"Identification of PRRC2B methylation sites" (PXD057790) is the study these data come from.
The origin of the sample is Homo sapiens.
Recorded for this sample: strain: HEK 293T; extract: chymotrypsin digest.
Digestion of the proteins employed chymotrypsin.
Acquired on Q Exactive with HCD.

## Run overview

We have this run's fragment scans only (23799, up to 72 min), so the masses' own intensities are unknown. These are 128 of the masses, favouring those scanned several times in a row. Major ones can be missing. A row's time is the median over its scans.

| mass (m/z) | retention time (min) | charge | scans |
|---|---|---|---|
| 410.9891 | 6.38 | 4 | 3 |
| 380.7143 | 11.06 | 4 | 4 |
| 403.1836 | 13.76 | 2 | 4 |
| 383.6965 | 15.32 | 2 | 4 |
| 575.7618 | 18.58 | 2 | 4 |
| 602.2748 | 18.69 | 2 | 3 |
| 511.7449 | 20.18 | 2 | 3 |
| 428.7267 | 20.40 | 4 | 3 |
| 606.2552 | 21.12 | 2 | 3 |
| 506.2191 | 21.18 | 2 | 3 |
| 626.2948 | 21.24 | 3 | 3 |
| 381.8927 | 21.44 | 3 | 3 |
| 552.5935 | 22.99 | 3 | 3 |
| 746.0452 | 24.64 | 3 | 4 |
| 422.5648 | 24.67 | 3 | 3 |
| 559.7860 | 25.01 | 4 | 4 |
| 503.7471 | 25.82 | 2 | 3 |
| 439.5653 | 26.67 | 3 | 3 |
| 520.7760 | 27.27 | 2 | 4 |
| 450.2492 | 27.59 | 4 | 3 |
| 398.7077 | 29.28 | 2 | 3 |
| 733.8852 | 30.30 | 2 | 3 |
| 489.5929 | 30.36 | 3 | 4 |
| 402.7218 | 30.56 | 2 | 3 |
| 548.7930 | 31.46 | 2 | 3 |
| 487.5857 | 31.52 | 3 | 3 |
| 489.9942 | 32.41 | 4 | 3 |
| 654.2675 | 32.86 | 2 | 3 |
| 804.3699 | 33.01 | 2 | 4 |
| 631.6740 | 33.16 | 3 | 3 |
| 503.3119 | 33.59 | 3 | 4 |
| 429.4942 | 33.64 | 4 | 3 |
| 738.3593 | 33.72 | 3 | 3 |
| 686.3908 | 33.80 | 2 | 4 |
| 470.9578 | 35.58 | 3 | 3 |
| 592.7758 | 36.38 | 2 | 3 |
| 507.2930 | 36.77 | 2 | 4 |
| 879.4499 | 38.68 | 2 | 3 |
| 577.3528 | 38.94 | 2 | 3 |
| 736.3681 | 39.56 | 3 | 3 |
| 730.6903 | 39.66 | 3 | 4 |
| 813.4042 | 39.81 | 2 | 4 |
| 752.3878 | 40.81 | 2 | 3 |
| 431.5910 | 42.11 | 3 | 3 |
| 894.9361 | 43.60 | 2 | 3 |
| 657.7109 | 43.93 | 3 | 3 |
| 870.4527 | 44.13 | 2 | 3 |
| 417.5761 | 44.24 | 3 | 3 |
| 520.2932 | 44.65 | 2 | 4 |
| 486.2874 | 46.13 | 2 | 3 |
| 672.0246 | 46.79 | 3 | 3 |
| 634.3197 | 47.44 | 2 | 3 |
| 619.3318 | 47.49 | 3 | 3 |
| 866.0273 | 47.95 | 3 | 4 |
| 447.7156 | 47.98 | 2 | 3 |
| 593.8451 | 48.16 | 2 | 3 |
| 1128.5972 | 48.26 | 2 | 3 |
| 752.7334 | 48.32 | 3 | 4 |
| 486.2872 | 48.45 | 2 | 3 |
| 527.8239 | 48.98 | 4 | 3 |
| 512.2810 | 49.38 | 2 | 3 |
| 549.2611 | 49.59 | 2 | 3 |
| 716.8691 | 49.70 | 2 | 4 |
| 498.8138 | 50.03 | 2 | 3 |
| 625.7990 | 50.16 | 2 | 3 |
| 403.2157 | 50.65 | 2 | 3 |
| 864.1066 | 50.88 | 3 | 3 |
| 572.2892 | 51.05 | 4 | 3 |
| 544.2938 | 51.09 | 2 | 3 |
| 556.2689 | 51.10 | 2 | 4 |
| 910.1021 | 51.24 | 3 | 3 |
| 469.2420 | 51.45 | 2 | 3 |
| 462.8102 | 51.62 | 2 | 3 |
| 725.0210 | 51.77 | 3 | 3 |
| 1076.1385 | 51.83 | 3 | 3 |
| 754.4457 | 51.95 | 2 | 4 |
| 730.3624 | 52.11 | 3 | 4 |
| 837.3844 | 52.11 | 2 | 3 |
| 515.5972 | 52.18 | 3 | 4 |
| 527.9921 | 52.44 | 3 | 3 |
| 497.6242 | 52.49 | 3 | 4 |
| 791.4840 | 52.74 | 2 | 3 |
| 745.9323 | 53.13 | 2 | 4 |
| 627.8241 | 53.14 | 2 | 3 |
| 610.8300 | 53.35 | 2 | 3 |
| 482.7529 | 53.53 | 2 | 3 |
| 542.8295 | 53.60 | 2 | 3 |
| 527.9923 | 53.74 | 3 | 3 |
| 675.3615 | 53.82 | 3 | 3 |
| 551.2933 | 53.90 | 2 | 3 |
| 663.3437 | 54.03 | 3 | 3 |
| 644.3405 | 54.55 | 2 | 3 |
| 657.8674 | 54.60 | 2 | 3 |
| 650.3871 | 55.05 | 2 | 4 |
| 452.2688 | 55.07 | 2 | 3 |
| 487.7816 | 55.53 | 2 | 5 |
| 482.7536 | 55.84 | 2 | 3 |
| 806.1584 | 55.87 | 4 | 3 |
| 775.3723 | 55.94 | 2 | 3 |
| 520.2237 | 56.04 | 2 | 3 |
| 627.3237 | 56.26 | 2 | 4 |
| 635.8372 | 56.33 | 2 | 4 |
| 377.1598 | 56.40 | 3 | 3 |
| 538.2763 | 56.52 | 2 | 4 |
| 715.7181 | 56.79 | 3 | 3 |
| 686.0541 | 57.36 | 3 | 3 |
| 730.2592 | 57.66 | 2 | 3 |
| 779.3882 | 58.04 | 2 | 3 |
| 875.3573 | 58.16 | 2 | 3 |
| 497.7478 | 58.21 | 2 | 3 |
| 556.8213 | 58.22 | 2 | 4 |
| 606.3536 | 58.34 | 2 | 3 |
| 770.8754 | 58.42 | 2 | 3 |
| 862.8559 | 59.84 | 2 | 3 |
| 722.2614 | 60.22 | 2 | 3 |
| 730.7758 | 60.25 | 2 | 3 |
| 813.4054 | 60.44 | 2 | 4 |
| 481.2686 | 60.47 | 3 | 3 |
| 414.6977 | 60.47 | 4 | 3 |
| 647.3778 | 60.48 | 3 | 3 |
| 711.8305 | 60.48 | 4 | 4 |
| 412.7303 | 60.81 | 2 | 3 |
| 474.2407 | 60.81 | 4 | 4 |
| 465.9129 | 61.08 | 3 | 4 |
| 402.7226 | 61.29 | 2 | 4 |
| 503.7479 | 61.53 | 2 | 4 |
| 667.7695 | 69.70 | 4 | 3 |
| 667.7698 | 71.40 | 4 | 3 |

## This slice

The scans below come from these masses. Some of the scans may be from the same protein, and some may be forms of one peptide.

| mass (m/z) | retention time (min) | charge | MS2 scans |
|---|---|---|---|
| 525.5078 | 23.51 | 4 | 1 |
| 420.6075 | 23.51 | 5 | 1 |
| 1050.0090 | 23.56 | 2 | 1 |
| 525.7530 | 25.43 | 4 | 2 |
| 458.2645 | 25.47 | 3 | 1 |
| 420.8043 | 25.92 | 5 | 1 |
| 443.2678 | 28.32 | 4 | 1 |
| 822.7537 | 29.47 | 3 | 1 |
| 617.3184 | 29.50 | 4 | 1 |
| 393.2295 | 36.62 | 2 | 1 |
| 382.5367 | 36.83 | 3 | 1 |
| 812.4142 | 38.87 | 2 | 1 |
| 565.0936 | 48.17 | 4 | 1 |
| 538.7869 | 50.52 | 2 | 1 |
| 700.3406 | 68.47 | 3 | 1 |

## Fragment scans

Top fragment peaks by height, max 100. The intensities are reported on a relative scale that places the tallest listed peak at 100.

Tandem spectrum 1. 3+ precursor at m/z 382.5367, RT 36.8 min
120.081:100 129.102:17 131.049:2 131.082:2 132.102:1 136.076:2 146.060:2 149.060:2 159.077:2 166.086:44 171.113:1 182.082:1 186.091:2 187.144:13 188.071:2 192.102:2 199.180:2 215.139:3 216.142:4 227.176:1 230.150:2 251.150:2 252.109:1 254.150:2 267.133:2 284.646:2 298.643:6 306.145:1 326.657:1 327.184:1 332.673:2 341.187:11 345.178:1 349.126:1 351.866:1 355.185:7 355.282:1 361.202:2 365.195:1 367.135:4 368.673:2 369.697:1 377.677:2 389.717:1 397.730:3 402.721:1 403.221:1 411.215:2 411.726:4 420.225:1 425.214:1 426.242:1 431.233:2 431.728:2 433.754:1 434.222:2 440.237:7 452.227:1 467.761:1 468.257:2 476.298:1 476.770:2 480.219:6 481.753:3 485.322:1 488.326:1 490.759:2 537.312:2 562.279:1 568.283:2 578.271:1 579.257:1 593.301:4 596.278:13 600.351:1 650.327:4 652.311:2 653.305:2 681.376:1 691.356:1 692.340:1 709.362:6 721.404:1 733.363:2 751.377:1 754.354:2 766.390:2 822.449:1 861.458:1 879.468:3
Top candidate: TKDNHLLGTF 0.99
Protein: Endoplasmic reticulum chaperone BiP (HSPA5, P11021)
Peak annotations: immonium F at 120.08, y1 at 166.09, b5 at 596.28, b6++ at 355.19, b8++ at 440.24, internal DNHL at 480.22, b5++ at 298.64, b6 at 709.36, internal DNH at 367.14, b7++ at 411.73, b8 at 879.47, b9-H2O++ at 481.75, b2 at 230.15, internal LL-CO at 199.18, internal GT at 159.08, a5 at 568.28, b8-H2O++ at 431.23, internal GT-CO at 131.08, internal HL at 251.15, b9++ at 490.76, b8-NH3++ at 431.73, y2 at 267.13, internal NH at 252.11, internal NHL at 365.20, b5-NH3 at 579.26, b6-H2O at 691.36, internal LL at 227.18, y3-H2O at 306.15, b7-H2O++ isotope at 403.22, b3 at 345.18, b7-H2O++ at 402.72, internal LG at 171.11, b5-H2O at 578.27, b8-H2O at 861.46, b7 at 822.45, b6-NH3 at 692.34

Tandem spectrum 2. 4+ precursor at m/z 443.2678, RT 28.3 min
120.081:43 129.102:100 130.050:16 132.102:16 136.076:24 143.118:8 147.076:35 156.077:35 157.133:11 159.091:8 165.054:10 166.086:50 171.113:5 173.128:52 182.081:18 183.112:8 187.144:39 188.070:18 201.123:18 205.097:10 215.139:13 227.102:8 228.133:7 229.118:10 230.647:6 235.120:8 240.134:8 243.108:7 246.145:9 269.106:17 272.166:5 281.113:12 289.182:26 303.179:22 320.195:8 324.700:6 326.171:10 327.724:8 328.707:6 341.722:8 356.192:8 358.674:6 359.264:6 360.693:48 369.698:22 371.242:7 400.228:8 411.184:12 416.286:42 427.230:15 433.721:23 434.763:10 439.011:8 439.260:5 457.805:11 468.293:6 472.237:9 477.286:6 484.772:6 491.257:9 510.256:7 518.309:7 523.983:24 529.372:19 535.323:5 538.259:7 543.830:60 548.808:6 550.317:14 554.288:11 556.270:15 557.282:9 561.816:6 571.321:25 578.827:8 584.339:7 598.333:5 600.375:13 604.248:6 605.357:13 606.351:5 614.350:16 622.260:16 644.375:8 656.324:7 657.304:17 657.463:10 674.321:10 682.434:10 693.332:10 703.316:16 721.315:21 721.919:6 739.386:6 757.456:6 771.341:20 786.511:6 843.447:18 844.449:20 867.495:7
Top candidate: SLKNQIGDKEKLGGK[Trimethyl]L 0.85; alternatively none of these 0.15
Protein: Endoplasmic reticulum chaperone BiP (HSPA5, P11021)
Peak annotations: y10++ at 543.83, a2 at 173.13, y4 at 416.29, b5 at 571.32, y14+++ at 523.98, y5 at 529.37, b2 at 201.12, y1 at 132.10, y11++ at 600.38, b5-NH3 at 554.29, y8++ at 457.81, y6 at 657.46, b2-H2O at 183.11, internal NQI at 356.19, precursor-NH3++++ at 439.01, internal LGG at 228.13, y7 at 786.51, y3 at 359.26, precursor-NH3++++ isotope at 439.26

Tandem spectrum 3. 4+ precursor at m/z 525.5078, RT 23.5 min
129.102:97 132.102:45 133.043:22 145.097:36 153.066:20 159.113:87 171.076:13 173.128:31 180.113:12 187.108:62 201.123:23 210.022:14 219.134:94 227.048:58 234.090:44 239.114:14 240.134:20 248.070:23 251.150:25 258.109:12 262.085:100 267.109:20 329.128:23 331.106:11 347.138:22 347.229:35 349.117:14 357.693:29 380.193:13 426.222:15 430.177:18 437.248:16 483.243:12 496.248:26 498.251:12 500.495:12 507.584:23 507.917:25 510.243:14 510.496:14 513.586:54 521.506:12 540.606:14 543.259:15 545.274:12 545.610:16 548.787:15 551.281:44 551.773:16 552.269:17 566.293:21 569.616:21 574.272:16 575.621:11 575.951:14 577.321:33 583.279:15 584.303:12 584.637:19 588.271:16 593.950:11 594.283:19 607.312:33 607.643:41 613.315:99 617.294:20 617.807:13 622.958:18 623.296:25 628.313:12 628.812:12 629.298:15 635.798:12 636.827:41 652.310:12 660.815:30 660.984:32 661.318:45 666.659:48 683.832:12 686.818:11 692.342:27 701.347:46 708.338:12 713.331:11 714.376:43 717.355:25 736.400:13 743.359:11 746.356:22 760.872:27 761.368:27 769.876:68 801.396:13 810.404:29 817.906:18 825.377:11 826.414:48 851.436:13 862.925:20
Top candidate: TC[Carbamidomethyl]SVLHEGLHNHHTEKSL 0.99
Peak annotations: b2 at 262.09, y16+++ at 613.32, y2 at 219.13, internal SV-CO at 159.11, y13++ at 769.88, internal SV at 187.11, y13+++ at 513.59, y17+++ at 666.66, y14++ at 826.41, y12++ at 701.35, y1 at 132.10, y14+++ at 551.28, a2 at 234.09, y6 at 714.38, y11++ at 636.83, y3 at 347.23, y5 at 577.32, y6++ at 357.69, y13-NH3++ at 761.37, y12-H2O++ at 692.34, y13-H2O++ at 760.87, internal HTEK at 496.25, internal LH at 251.15, internal C[Carbamidomethyl]SV-H2O at 329.13, y2-H2O at 201.12, internal C[Carbamidomethyl]S at 248.07, internal C[Carbamidomethyl]SV at 347.14, immonium C(cam) at 133.04, internal HE at 267.11, y15+++ isotope at 584.64, y14-NH3++ at 817.91, b4-H2O at 430.18, y9++ isotope at 552.27, internal SVLH at 437.25, y9++ at 551.77, y7++ at 426.22, b5-H2O at 543.26, b3 at 349.12, internal HT at 239.11, internal LHE at 380.19, y7 at 851.44, y11-NH3++ isotope at 628.81, y11-NH3++ at 628.31, y15+++ at 584.30, y8++ at 483.24, b3-H2O at 331.11

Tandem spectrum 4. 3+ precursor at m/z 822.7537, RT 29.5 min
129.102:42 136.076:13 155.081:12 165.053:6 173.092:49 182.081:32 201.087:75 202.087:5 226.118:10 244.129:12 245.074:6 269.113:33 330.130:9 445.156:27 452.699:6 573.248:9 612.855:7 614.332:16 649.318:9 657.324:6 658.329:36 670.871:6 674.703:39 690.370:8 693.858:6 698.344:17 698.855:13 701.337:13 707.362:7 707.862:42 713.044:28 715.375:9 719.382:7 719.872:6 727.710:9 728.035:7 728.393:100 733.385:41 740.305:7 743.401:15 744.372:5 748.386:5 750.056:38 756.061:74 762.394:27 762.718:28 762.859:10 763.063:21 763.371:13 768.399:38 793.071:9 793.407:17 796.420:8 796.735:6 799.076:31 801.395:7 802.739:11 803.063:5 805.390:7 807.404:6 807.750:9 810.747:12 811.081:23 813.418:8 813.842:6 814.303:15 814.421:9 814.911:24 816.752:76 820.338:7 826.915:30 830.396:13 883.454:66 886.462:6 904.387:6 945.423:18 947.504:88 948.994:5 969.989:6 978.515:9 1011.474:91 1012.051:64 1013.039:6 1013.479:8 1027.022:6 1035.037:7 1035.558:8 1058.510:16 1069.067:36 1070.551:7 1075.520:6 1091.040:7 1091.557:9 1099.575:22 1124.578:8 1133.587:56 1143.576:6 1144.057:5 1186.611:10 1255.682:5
Top candidate: AEEDKKLKERIDTRNELESY 0.99
Protein: Endoplasmic reticulum chaperone BiP (HSPA5, P11021)
Peak annotations: b12++ at 728.39, y8 at 1011.47, y15++ at 947.50, precursor-H2O+++ at 816.75, b2 at 201.09, y18+++ at 756.06, y14++ at 883.45, y18++ at 1133.59, a2 at 173.09, y17++ at 1069.07, y2 at 269.11, y1 at 182.08, y19+++ at 799.08, y13++ at 826.92, y17+++ at 713.04, b4 at 445.16, b18++ at 1099.58, y11++ at 698.34, b10++ at 614.33, b6 at 701.34, immonium Y at 136.08, internal DK at 244.13, y12++ at 762.86, b16++ at 978.52, b3 at 330.13, b7 at 814.42, b5 at 573.25, b7-H2O at 796.42, y18-H2O++ at 1124.58, b17++ at 1035.04, b12-H2O++ at 719.38, b16-NH3++ at 969.99, b11++ at 670.87, internal ED at 245.07, b12-NH3++ at 719.87

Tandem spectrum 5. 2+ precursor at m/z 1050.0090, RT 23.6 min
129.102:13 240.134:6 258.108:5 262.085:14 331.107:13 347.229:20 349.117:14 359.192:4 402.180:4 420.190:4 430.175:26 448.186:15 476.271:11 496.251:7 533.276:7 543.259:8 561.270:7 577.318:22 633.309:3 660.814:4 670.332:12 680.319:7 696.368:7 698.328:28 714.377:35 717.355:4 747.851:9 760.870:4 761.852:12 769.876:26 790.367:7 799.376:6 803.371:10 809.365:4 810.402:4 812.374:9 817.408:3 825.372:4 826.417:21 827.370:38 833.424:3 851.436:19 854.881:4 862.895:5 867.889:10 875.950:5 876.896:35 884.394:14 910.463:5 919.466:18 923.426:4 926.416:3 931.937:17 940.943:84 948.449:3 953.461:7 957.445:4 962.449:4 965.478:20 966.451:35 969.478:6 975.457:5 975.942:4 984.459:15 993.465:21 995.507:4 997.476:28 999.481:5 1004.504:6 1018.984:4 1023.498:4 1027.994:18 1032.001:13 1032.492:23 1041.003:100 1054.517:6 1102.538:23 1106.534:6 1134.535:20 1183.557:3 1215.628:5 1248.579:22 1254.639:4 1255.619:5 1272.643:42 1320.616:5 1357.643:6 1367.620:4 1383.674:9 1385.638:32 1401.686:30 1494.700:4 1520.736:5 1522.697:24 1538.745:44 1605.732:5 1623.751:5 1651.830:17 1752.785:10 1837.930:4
The same neutral mass as scan 3, at another charge and at about the same time. Recurring here: that scan's b2, b3, y3, y5, y6, y7, y13++ and y14++.
Top candidate: TC[Carbamidomethyl]SVLHEGLHNHHTEKSL 0.99
Peak annotations: precursor-H2O++ at 1041.00, b16++ at 940.94, y13 at 1538.75, y11 at 1272.64, b7 at 827.37, y6 at 714.38, b15++ at 876.90, b12 at 1385.64, y12 at 1401.69, b6 at 698.33, b9 at 997.48, y13++ at 769.88, b4-H2O at 430.18, b13 at 1522.70, y9 at 1102.54, y5 at 577.32, b11 at 1248.58, y14++ at 826.42, b10 at 1134.54, y8 at 965.48, y3 at 347.23, y7 at 851.44, y16++ at 919.47, b16-H2O++ at 931.94, y14 at 1651.83, b4 at 448.19, b17++ at 984.46, b2 at 262.09, b8 at 884.39, b3 at 349.12, b3-H2O at 331.11, a6 at 670.33, b13++ at 761.85, y4 at 476.27, b14-H2O++ at 803.37, b15 at 1752.79, b15-H2O++ at 867.89, b14++ at 812.37, y12-H2O at 1383.67, b5-H2O at 543.26, y6-H2O at 696.37, b6-H2O at 680.32, b5 at 561.27, internal HTEK at 496.25, a5 at 533.28, a12 at 1357.64, a7 at 799.38, a9 at 969.48, a10 at 1106.53, y10 at 1215.63, y17++ at 999.48, y13-H2O at 1520.74, b14-H2O at 1605.73, b17-H2O++ at 975.46, y16-H2O++ at 910.46, y15++ at 875.95, y11-NH3 at 1255.62, b14 at 1623.75, b17-NH3++ at 975.94, y11-H2O at 1254.64, a13 at 1494.70, y13-H2O++ at 760.87, internal TEK at 359.19, a4 at 420.19, b12-H2O at 1367.62, b7-H2O at 809.37, y16 at 1837.93, y14-H2O++ at 817.41, y7-H2O at 833.42, y8-NH3 at 948.45

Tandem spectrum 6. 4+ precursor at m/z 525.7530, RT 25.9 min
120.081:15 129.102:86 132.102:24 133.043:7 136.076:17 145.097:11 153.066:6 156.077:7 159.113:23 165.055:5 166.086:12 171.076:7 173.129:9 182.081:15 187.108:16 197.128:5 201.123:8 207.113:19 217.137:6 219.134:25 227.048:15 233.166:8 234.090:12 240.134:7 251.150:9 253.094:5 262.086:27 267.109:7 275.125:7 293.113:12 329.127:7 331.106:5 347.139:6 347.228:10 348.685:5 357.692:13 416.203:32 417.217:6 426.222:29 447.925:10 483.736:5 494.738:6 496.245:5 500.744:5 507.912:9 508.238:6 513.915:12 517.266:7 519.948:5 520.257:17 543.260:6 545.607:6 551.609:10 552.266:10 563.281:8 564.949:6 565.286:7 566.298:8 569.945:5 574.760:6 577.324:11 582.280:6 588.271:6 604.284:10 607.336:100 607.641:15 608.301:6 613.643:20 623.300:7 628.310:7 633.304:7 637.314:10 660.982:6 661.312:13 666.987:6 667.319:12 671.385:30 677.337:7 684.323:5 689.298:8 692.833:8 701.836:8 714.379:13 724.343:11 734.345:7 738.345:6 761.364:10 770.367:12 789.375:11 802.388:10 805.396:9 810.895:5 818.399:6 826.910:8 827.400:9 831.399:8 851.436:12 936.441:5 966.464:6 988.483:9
Compared with scan 5, the neutral mass is about 0.98 Da heavier. Recurring here: scan 5's b2, y3, y5, y6 and y7. Moved by the same mass, divided by the ion's charge: that scan's y8 to 966.46, y13++ to 770.37, y14++ to 826.91.
Top candidate: TC[Carbamidomethyl]SVLHEGLHN[Deamidated]HHTEKSL 0.99
Peak annotations: y7++ at 426.22, b2 at 262.09, y2 at 219.13, y1 at 132.10, y16+++ at 613.64, y6 at 714.38, y6++ at 357.69, a2 at 234.09, y13+++ at 513.92, y7 at 851.44, y17+++ isotope at 667.32, y13++ at 770.37, y5 at 577.32, y13-H2O++ at 761.36, y9++ at 552.27, y11++ at 637.31, y3 at 347.23, y14+++ at 551.61, y2-H2O at 201.12, y14++ at 826.91, y12++ at 701.84, y12-H2O++ at 692.83, immonium C(cam) at 133.04, y11-H2O++ at 628.31, internal C[Carbamidomethyl]SV-H2O at 329.13, b5-H2O at 543.26, internal C[Carbamidomethyl]SV at 347.14, y17+++ at 666.99, y14-NH3++ at 818.40, y8 at 966.46, y7-H2O++ at 417.22, y6-H2O++ at 348.69, b3-H2O at 331.11, y8++ at 483.74

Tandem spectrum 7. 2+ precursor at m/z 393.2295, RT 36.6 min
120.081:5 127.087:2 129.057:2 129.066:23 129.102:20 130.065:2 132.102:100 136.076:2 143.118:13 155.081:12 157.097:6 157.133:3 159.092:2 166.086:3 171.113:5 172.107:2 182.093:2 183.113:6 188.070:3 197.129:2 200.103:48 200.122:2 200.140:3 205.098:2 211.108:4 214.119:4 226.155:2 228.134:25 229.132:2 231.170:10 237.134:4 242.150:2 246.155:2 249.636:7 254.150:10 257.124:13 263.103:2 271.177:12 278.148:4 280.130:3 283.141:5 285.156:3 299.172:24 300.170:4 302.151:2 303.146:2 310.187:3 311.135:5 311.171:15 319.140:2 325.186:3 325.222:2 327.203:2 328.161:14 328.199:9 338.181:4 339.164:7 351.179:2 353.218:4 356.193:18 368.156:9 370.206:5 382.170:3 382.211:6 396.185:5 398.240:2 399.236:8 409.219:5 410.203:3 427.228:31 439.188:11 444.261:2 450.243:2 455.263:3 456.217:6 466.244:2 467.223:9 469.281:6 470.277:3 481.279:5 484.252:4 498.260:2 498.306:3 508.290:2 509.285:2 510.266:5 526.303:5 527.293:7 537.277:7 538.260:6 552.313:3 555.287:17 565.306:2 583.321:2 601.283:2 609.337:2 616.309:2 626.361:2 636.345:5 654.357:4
Top candidate: GAAVQAGVL 0.90
Protein: Endoplasmic reticulum chaperone BiP (HSPA5, P11021)
Peak annotations: y1 at 132.10, b3 at 200.10, b5 at 427.23, internal VQ at 228.13, b4 at 299.17, b2 at 129.07, internal GV-CO at 129.10, internal VQAG at 356.19, b7 at 555.29, internal AV-CO at 143.12, internal QAG at 257.12, a4 at 271.18, y2 at 231.17, a5 at 399.24, b7-H2O at 537.28, a7 at 527.29, b7-NH3 at 538.26, internal GV at 157.10, internal AV at 171.11, b5-H2O at 409.22, b8-H2O at 636.35, internal AAVQ at 370.21, b8 at 654.36, b5-NH3 at 410.20, internal VQ-CO at 200.14, a8 at 626.36, a3 at 172.11, internal AAV at 242.15, b3-H2O at 182.09

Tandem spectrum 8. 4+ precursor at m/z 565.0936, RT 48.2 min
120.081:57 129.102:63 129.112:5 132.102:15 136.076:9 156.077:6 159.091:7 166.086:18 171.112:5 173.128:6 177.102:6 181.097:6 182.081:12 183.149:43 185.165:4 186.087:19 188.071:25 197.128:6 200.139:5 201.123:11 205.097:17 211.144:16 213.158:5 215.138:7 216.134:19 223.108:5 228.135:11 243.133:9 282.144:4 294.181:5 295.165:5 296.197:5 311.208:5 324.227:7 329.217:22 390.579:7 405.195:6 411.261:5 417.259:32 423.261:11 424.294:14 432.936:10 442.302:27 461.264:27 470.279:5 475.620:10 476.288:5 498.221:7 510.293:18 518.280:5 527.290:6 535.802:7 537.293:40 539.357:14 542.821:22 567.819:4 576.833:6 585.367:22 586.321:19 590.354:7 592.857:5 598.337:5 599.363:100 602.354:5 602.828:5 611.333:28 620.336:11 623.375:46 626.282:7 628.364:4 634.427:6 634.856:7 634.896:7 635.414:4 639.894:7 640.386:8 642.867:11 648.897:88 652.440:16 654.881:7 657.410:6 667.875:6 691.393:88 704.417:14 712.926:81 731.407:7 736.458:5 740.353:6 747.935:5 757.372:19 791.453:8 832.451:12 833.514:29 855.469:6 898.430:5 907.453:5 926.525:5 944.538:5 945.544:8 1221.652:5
Top candidate: KAKKKELEEIVQPIISKLY 0.99
Protein: Endoplasmic reticulum chaperone BiP (HSPA5, P11021)
Peak annotations: b10++ at 599.36, b11++ at 648.90, b12++ at 712.93, y5 at 623.38, y7++ at 417.26, y7 at 833.51, internal IISK at 442.30, internal ISK at 329.22, b9++ at 542.82, y4 at 510.29, internal PIISKL at 652.44, internal PIISK at 539.36, b12-NH3++ at 704.42, y1 at 182.08, y3 at 423.26, b12+++ at 475.62, b11+++ at 432.94, immonium Y at 136.08, b11-NH3++ at 640.39, internal PII at 324.23, b10-H2O++ at 590.35, b11-H2O++ at 639.89, y6 at 736.46, y2 at 295.17, internal PIIS at 411.26, y8-NH3 at 944.54, b2 at 200.14, b3-NH3 at 311.21

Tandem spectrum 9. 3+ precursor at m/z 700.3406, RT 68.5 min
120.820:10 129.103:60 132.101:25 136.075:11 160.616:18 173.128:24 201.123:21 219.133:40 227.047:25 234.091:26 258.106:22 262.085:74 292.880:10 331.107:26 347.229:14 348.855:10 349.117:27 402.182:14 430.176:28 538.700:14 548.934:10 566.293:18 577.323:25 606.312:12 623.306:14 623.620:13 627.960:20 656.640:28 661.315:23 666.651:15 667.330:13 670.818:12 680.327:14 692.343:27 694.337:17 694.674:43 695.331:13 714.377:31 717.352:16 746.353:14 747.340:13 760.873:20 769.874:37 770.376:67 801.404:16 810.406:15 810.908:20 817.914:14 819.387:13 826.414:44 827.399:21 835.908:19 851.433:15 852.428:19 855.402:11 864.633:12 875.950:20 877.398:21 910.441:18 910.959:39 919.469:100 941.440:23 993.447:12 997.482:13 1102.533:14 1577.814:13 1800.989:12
The same neutral mass as scan 3, in a different charge state, but 45 min later. Recurring here: scan 3's y1, y2, y3, y5, y6, y7, y13++ and y14++.
Top candidate: TC[Carbamidomethyl]SVLHEGLHNHHTEKSL 0.99
Peak annotations: y16++ at 919.47, b2 at 262.09, y13++ isotope at 770.38, y14++ at 826.41, y2 at 219.13, y16-NH3++ at 910.96, y13++ at 769.87, y6 at 714.38, b4-H2O at 430.18, b3 at 349.12, y12-H2O++ at 692.34, a2 at 234.09, b3-H2O at 331.11, y5 at 577.32, y1 at 132.10, y2-H2O at 201.12, y13-H2O++ at 760.87, y15++ at 875.95, precursor-H2O+++ at 694.34, y7 at 851.43, y3 at 347.23, y9 at 1102.53, b9 at 997.48

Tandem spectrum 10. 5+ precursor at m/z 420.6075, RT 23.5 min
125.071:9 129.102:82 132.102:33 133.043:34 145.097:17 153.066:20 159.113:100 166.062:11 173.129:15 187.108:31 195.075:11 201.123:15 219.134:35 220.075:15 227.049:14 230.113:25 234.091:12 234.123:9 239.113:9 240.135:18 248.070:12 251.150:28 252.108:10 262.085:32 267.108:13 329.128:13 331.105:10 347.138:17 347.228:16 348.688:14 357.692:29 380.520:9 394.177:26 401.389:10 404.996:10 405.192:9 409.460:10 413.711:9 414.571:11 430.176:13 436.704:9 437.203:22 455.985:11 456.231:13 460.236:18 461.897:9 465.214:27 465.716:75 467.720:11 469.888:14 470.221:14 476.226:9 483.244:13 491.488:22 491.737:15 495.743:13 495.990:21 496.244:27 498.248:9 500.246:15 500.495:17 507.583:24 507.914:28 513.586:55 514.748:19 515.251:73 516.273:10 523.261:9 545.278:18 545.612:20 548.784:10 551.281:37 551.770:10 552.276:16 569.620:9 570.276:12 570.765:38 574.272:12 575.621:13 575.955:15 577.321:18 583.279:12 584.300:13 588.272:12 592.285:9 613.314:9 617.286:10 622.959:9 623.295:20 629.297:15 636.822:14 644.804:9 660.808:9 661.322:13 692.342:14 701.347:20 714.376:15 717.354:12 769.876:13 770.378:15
Same neutral mass as scan 3, in a different charge state and at about the same time. Shared peaks include scan 3's y9++, y11++, y12++, y13++, y13+++, y14+++, y15+++ and y16+++.
Top candidate: TC[Carbamidomethyl]SVLHEGLHNHHTEKSL 0.99
Peak annotations: y13+++ at 513.59, y14+++ at 551.28, y2 at 219.13, immonium C(cam) at 133.04, y1 at 132.10, b2 at 262.09, y6++ at 357.69, y12++ at 701.35, y5 at 577.32, internal C[Carbamidomethyl]SV at 347.14, y3 at 347.23, y13++ isotope at 770.38, y6 at 714.38, y2-H2O at 201.12, y6-H2O++ at 348.69, y11++ at 636.82, y12-H2O++ at 692.34, internal C[Carbamidomethyl]SV-H2O at 329.13, y8++ at 483.24, b4-H2O at 430.18, y13++ at 769.88, y15+++ at 584.30, a2 at 234.09, y9++ at 551.77, b3-H2O at 331.11, y16+++ at 613.31

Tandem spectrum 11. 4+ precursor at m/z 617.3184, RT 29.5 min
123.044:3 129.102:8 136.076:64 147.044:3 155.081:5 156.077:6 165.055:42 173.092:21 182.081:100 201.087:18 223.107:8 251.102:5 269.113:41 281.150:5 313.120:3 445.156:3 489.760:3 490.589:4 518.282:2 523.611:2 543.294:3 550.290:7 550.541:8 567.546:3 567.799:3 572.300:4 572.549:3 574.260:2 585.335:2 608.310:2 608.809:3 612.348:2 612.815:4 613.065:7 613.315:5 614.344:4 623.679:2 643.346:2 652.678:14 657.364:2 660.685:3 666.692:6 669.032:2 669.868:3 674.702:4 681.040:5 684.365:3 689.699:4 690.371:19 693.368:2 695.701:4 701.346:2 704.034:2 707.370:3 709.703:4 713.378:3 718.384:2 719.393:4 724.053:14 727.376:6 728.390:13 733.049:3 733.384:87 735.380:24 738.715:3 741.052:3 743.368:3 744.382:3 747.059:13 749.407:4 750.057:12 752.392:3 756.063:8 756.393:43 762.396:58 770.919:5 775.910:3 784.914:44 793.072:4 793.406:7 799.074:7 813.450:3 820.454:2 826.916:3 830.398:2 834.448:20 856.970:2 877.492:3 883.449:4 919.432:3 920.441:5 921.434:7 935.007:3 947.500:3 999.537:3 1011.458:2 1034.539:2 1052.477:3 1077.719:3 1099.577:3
Same neutral mass as scan 4, in a different charge state and at about the same time. Recurring here: that scan's y1, y2, y8, y13++, y14++, y15++, y18+++ and y19+++.
Top candidate: AEEDKKLKERIDTRNELESY 0.99
Protein: Endoplasmic reticulum chaperone BiP (HSPA5, P11021)
Peak annotations: y1 at 182.08, b18+++ at 733.38, immonium Y at 136.08, b19+++ at 762.40, y2 at 269.11, a2 at 173.09, b17+++ at 690.37, b2 at 201.09, b16+++ at 652.68, b12++ at 728.39, y18+++ at 756.06, precursor-NH3++++ at 613.07, y19+++ at 799.07, y2-H2O at 251.10, precursor-NH3++++ isotope at 613.32, y16+++ at 674.70, b12-H2O++ at 719.39, b10++ at 614.34, precursor-H2O++++ at 612.82, y14++ at 883.45, b4 at 445.16, y13++ at 826.92, b18++ at 1099.58, y15++ at 947.50, y8 at 1011.46, b6 at 701.35, b14++ at 856.97

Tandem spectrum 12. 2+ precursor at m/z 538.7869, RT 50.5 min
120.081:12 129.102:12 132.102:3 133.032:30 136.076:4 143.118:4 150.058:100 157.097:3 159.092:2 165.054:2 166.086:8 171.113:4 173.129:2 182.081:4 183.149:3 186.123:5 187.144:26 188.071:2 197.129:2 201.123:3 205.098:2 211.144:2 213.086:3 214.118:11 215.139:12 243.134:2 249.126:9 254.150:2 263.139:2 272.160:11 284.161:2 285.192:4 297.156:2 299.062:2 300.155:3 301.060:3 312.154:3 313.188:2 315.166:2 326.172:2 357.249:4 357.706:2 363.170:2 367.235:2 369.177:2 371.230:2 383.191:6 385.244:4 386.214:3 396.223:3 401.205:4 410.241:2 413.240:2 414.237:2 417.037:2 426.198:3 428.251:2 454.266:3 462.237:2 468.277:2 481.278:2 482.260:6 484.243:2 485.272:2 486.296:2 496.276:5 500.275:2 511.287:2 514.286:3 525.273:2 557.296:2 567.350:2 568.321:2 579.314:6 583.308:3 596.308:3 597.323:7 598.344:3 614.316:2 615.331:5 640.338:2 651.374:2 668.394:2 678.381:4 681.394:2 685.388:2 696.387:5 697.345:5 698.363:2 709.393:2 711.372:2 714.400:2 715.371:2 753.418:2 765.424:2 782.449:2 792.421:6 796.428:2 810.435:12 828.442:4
Top candidate: TLGIETVGGVM 0.99
Protein: Endoplasmic reticulum chaperone BiP (HSPA5, P11021)
Peak annotations: y1 at 150.06, a2 at 187.14, b2 at 215.14, b9-H2O at 810.44, internal VG-CO at 129.10, internal VGG at 214.12, b3 at 272.16, y2 at 249.13, b6-H2O at 597.32, b6 at 615.33, b7-H2O at 696.39, b5-H2O at 496.28, internal LG-CO at 143.12, b4 at 385.24, internal LG at 171.11, internal GIET at 401.21, a4 at 357.25, b9 at 828.44, internal VG at 157.10, b5 at 514.29, internal GIE at 300.16, internal TV at 201.12, internal VGGV at 313.19, internal TVGG at 315.17, b8-H2O at 753.42, internal TV-CO at 173.13, y4 at 363.17, internal LGIE at 413.24, internal IE at 243.13, b2-H2O at 197.13, b7 at 714.40, y5 at 462.24, b4-H2O at 367.24, b3-H2O at 254.15

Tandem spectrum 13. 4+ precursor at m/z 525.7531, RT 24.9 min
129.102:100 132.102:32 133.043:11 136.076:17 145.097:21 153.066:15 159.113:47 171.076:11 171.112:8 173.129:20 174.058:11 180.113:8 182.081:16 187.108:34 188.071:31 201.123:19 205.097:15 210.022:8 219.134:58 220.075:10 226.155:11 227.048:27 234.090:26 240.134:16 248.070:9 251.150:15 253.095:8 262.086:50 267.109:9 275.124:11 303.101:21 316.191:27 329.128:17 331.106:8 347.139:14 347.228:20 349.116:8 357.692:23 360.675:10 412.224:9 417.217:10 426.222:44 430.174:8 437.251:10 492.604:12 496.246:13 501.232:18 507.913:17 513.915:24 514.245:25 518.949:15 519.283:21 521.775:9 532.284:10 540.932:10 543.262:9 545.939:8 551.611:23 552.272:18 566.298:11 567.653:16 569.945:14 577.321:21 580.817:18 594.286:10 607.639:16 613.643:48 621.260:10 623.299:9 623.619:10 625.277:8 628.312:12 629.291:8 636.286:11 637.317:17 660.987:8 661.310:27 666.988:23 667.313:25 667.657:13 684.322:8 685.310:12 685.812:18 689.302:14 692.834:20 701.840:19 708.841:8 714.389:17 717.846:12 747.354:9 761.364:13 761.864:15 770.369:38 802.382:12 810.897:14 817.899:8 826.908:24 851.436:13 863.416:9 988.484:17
Same precursor as scan 6. Recurring here: that scan's y11++, y12++, y13++, y13+++, y14++, y14+++, y16+++ and y17+++.
Top candidate: TC[Carbamidomethyl]SVLHEGLHN[Deamidated]HHTEKSL 0.95
Peak annotations: y2 at 219.13, b2 at 262.09, y16+++ at 613.64, y7++ at 426.22, y13++ at 770.37, y1 at 132.10, a2 at 234.09, y13+++ isotope at 514.25, y13+++ at 513.92, y14++ at 826.91, y17+++ at 666.99, y6++ at 357.69, y14+++ at 551.61, y5 at 577.32, y3 at 347.23, y12-H2O++ at 692.83, y2-H2O at 201.12, y12++ at 701.84, y11++ at 637.32, internal C[Carbamidomethyl]SV-H2O at 329.13, y13-NH3++ at 761.86, internal C[Carbamidomethyl]SV at 347.14, y7 at 851.44, y13-H2O++ at 761.36, y11-H2O++ at 628.31, immonium C(cam) at 133.04, y7-H2O++ at 417.22, internal SVLH at 437.25, b5-H2O at 543.26, b3-H2O at 331.11, y14-H2O++ at 817.90, b3 at 349.12, b4-H2O at 430.17

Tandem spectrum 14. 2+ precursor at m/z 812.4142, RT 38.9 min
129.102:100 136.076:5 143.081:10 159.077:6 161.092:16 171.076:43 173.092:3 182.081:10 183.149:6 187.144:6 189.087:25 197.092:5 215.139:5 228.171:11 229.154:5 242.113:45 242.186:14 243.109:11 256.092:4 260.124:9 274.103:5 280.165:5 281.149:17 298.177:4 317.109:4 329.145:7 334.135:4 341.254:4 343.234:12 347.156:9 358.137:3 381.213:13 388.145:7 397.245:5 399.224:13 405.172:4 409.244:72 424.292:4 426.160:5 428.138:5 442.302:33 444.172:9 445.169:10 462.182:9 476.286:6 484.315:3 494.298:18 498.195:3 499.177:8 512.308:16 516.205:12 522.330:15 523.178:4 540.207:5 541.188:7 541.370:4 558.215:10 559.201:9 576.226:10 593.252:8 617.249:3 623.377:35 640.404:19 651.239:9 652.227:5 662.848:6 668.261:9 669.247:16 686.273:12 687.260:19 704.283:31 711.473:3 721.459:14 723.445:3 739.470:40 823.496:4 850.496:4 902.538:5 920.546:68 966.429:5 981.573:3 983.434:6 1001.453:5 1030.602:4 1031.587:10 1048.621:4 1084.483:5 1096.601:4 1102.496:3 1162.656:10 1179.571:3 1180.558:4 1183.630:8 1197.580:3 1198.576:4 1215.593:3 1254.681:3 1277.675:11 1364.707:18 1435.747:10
Top candidate: STASDNQPTVTIKVY 0.99
Protein: Endoplasmic reticulum chaperone BiP (HSPA5, P11021)
Peak annotations: y3 at 409.24, y8 at 920.55, b3-H2O at 242.11, b2-H2O at 171.08, y5 at 623.38, internal VTIK at 442.30, b7 at 704.28, b2 at 189.09, b7-NH3 at 687.26, internal PTVTIK at 640.40, y12 at 1364.71, y2 at 281.15, internal PTVTI at 512.31, a2 at 161.09, y4 at 522.33, internal IK at 242.19, internal PTVT at 399.22, internal TIK at 343.23, b7-H2O at 686.27, internal NQ at 243.11, y11 at 1277.68, internal KV at 228.17, y13 at 1435.75, b6 at 576.23, y1 at 182.08, b6-H2O at 558.22, internal SDNQ at 445.17, y10 at 1162.66, y9-NH3 at 1031.59, b4 at 347.16, b5 at 462.18, b5-H2O at 444.17, b6-NH3 at 559.20, b3 at 260.12, b4-H2O at 329.15, internal ASDN at 388.15, internal TI-CO at 187.14, internal AS at 159.08, b11-H2O at 1084.48, b10 at 1001.45, internal TI at 215.14, internal PTV-H2O at 280.17, immonium Y at 136.08, y8-H2O at 902.54, internal ASD at 274.10, internal ASD-H2O at 256.09, internal IKV at 341.25, internal PTV at 298.18, b12-H2O isotope at 1198.58, y7 at 823.50, internal SDN at 317.11, y9-H2O at 1030.60, b12-H2O at 1197.58, b11 at 1102.50, internal TA at 173.09, internal DNQ at 358.14, b12 at 1215.59

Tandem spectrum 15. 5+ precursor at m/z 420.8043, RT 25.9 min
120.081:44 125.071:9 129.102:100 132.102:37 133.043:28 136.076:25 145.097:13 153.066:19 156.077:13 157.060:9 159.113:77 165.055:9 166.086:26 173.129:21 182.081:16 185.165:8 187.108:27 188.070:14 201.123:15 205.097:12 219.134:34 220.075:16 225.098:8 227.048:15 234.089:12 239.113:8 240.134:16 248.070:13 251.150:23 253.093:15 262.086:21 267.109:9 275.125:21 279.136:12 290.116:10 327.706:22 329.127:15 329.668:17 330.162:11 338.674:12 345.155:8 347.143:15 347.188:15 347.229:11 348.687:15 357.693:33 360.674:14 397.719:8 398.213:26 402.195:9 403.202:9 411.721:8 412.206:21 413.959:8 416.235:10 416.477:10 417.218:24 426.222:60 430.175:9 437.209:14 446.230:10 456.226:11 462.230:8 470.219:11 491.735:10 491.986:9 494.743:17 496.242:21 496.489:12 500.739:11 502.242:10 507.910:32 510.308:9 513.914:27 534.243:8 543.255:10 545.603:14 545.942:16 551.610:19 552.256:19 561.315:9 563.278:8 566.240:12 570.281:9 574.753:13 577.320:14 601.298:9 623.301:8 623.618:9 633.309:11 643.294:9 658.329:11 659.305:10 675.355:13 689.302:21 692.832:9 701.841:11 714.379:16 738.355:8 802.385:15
The same neutral mass as scan 13, at another charge. Recurring here: scan 13's y2, y3, y5, y6++, y7++, y12++, y13+++ and y14+++.
Top candidate: TC[Carbamidomethyl]SVLHEGLHN[Deamidated]HHTEKSL 0.95
Peak annotations: y7++ at 426.22, y1 at 132.10, y2 at 219.13, y6++ at 357.69, immonium C(cam) at 133.04, y13+++ at 513.91, y7-H2O++ at 417.22, b2 at 262.09, y14+++ at 551.61, y6 at 714.38, y6-H2O++ at 348.69, y2-H2O at 201.12, y5 at 577.32, a2 at 234.09, y3 at 347.23, y12++ at 701.84, b5-H2O at 543.26, y12-H2O++ at 692.83, b4-H2O at 430.18

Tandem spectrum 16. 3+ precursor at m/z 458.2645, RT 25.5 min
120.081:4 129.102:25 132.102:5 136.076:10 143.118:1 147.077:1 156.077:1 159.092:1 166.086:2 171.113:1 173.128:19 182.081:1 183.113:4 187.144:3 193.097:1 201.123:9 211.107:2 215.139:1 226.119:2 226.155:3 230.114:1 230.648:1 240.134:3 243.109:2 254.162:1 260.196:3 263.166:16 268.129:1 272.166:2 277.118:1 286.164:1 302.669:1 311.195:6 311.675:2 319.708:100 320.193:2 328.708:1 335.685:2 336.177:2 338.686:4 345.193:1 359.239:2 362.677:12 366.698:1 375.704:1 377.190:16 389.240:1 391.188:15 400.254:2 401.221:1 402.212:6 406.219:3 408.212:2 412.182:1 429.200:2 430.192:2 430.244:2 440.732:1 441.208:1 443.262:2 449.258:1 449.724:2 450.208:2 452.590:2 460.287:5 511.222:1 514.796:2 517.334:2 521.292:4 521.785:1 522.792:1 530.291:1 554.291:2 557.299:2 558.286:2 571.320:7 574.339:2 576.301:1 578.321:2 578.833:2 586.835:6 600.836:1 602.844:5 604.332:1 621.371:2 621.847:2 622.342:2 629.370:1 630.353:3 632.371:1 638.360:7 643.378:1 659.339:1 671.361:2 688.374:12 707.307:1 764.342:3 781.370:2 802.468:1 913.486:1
Compared with scan 2, the neutral mass is about 397.27 Da lighter. Shared peaks include that scan's b2, b5 and y1. Shifted by that mass, divided by the ion's charge: scan 2's y6 to 260.20 (y2 here), y7 to 389.24 (y3 here), y10++ to 345.19 (y6++ here).
Top candidate: SLKNQIGDKEKL 0.99
Protein: Endoplasmic reticulum chaperone BiP (HSPA5, P11021)
Peak annotations: a2 at 173.13, b2 at 201.12, b5 at 571.32, y10++ at 586.84, y1 at 132.10, b2-H2O at 183.11, y2 at 260.20, y10-NH3++ at 578.32, precursor-NH3+++ at 452.59, y4 at 517.33, b5-NH3 at 554.29, b4 at 443.26, b10++ at 557.30, y9++ at 522.79, y7 at 802.47, b5++ at 286.16, y3 at 389.24, y11++ at 643.38, y6++ at 345.19

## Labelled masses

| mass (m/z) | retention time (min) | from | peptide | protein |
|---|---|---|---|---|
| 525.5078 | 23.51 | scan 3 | TC[Carbamidomethyl]SVLHEGLHNHHTEKSL | - |
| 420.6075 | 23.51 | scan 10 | TC[Carbamidomethyl]SVLHEGLHNHHTEKSL | - |
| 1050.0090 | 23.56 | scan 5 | TC[Carbamidomethyl]SVLHEGLHNHHTEKSL | - |
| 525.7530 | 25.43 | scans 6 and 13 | TC[Carbamidomethyl]SVLHEGLHN[Deamidated]HHTEKSL | - |
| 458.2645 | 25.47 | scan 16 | SLKNQIGDKEKL | HSPA5 |
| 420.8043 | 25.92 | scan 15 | TC[Carbamidomethyl]SVLHEGLHN[Deamidated]HHTEKSL | - |
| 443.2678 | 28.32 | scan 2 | SLKNQIGDKEKLGGK[Trimethyl]L | HSPA5 |
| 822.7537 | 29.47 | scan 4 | AEEDKKLKERIDTRNELESY | HSPA5 |
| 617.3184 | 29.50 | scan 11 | AEEDKKLKERIDTRNELESY | HSPA5 |
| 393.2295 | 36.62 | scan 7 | GAAVQAGVL | HSPA5 |
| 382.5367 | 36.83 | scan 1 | TKDNHLLGTF | HSPA5 |
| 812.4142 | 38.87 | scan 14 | STASDNQPTVTIKVY | HSPA5 |
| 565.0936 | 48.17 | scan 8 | KAKKKELEEIVQPIISKLY | HSPA5 |
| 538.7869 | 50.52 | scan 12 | TLGIETVGGVM | HSPA5 |
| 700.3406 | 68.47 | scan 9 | TC[Carbamidomethyl]SVLHEGLHNHHTEKSL | - |

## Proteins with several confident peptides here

- Scans 1, 2, 4, 7, 8, 11, 12, 14 and 16: 8 peptides of Endoplasmic reticulum chaperone BiP (HSPA5, P11021). These scans cover residues 397-405, 423-433, 452-466, 473-482, 549-568, 571-586 and 617-635 of its 654 residues.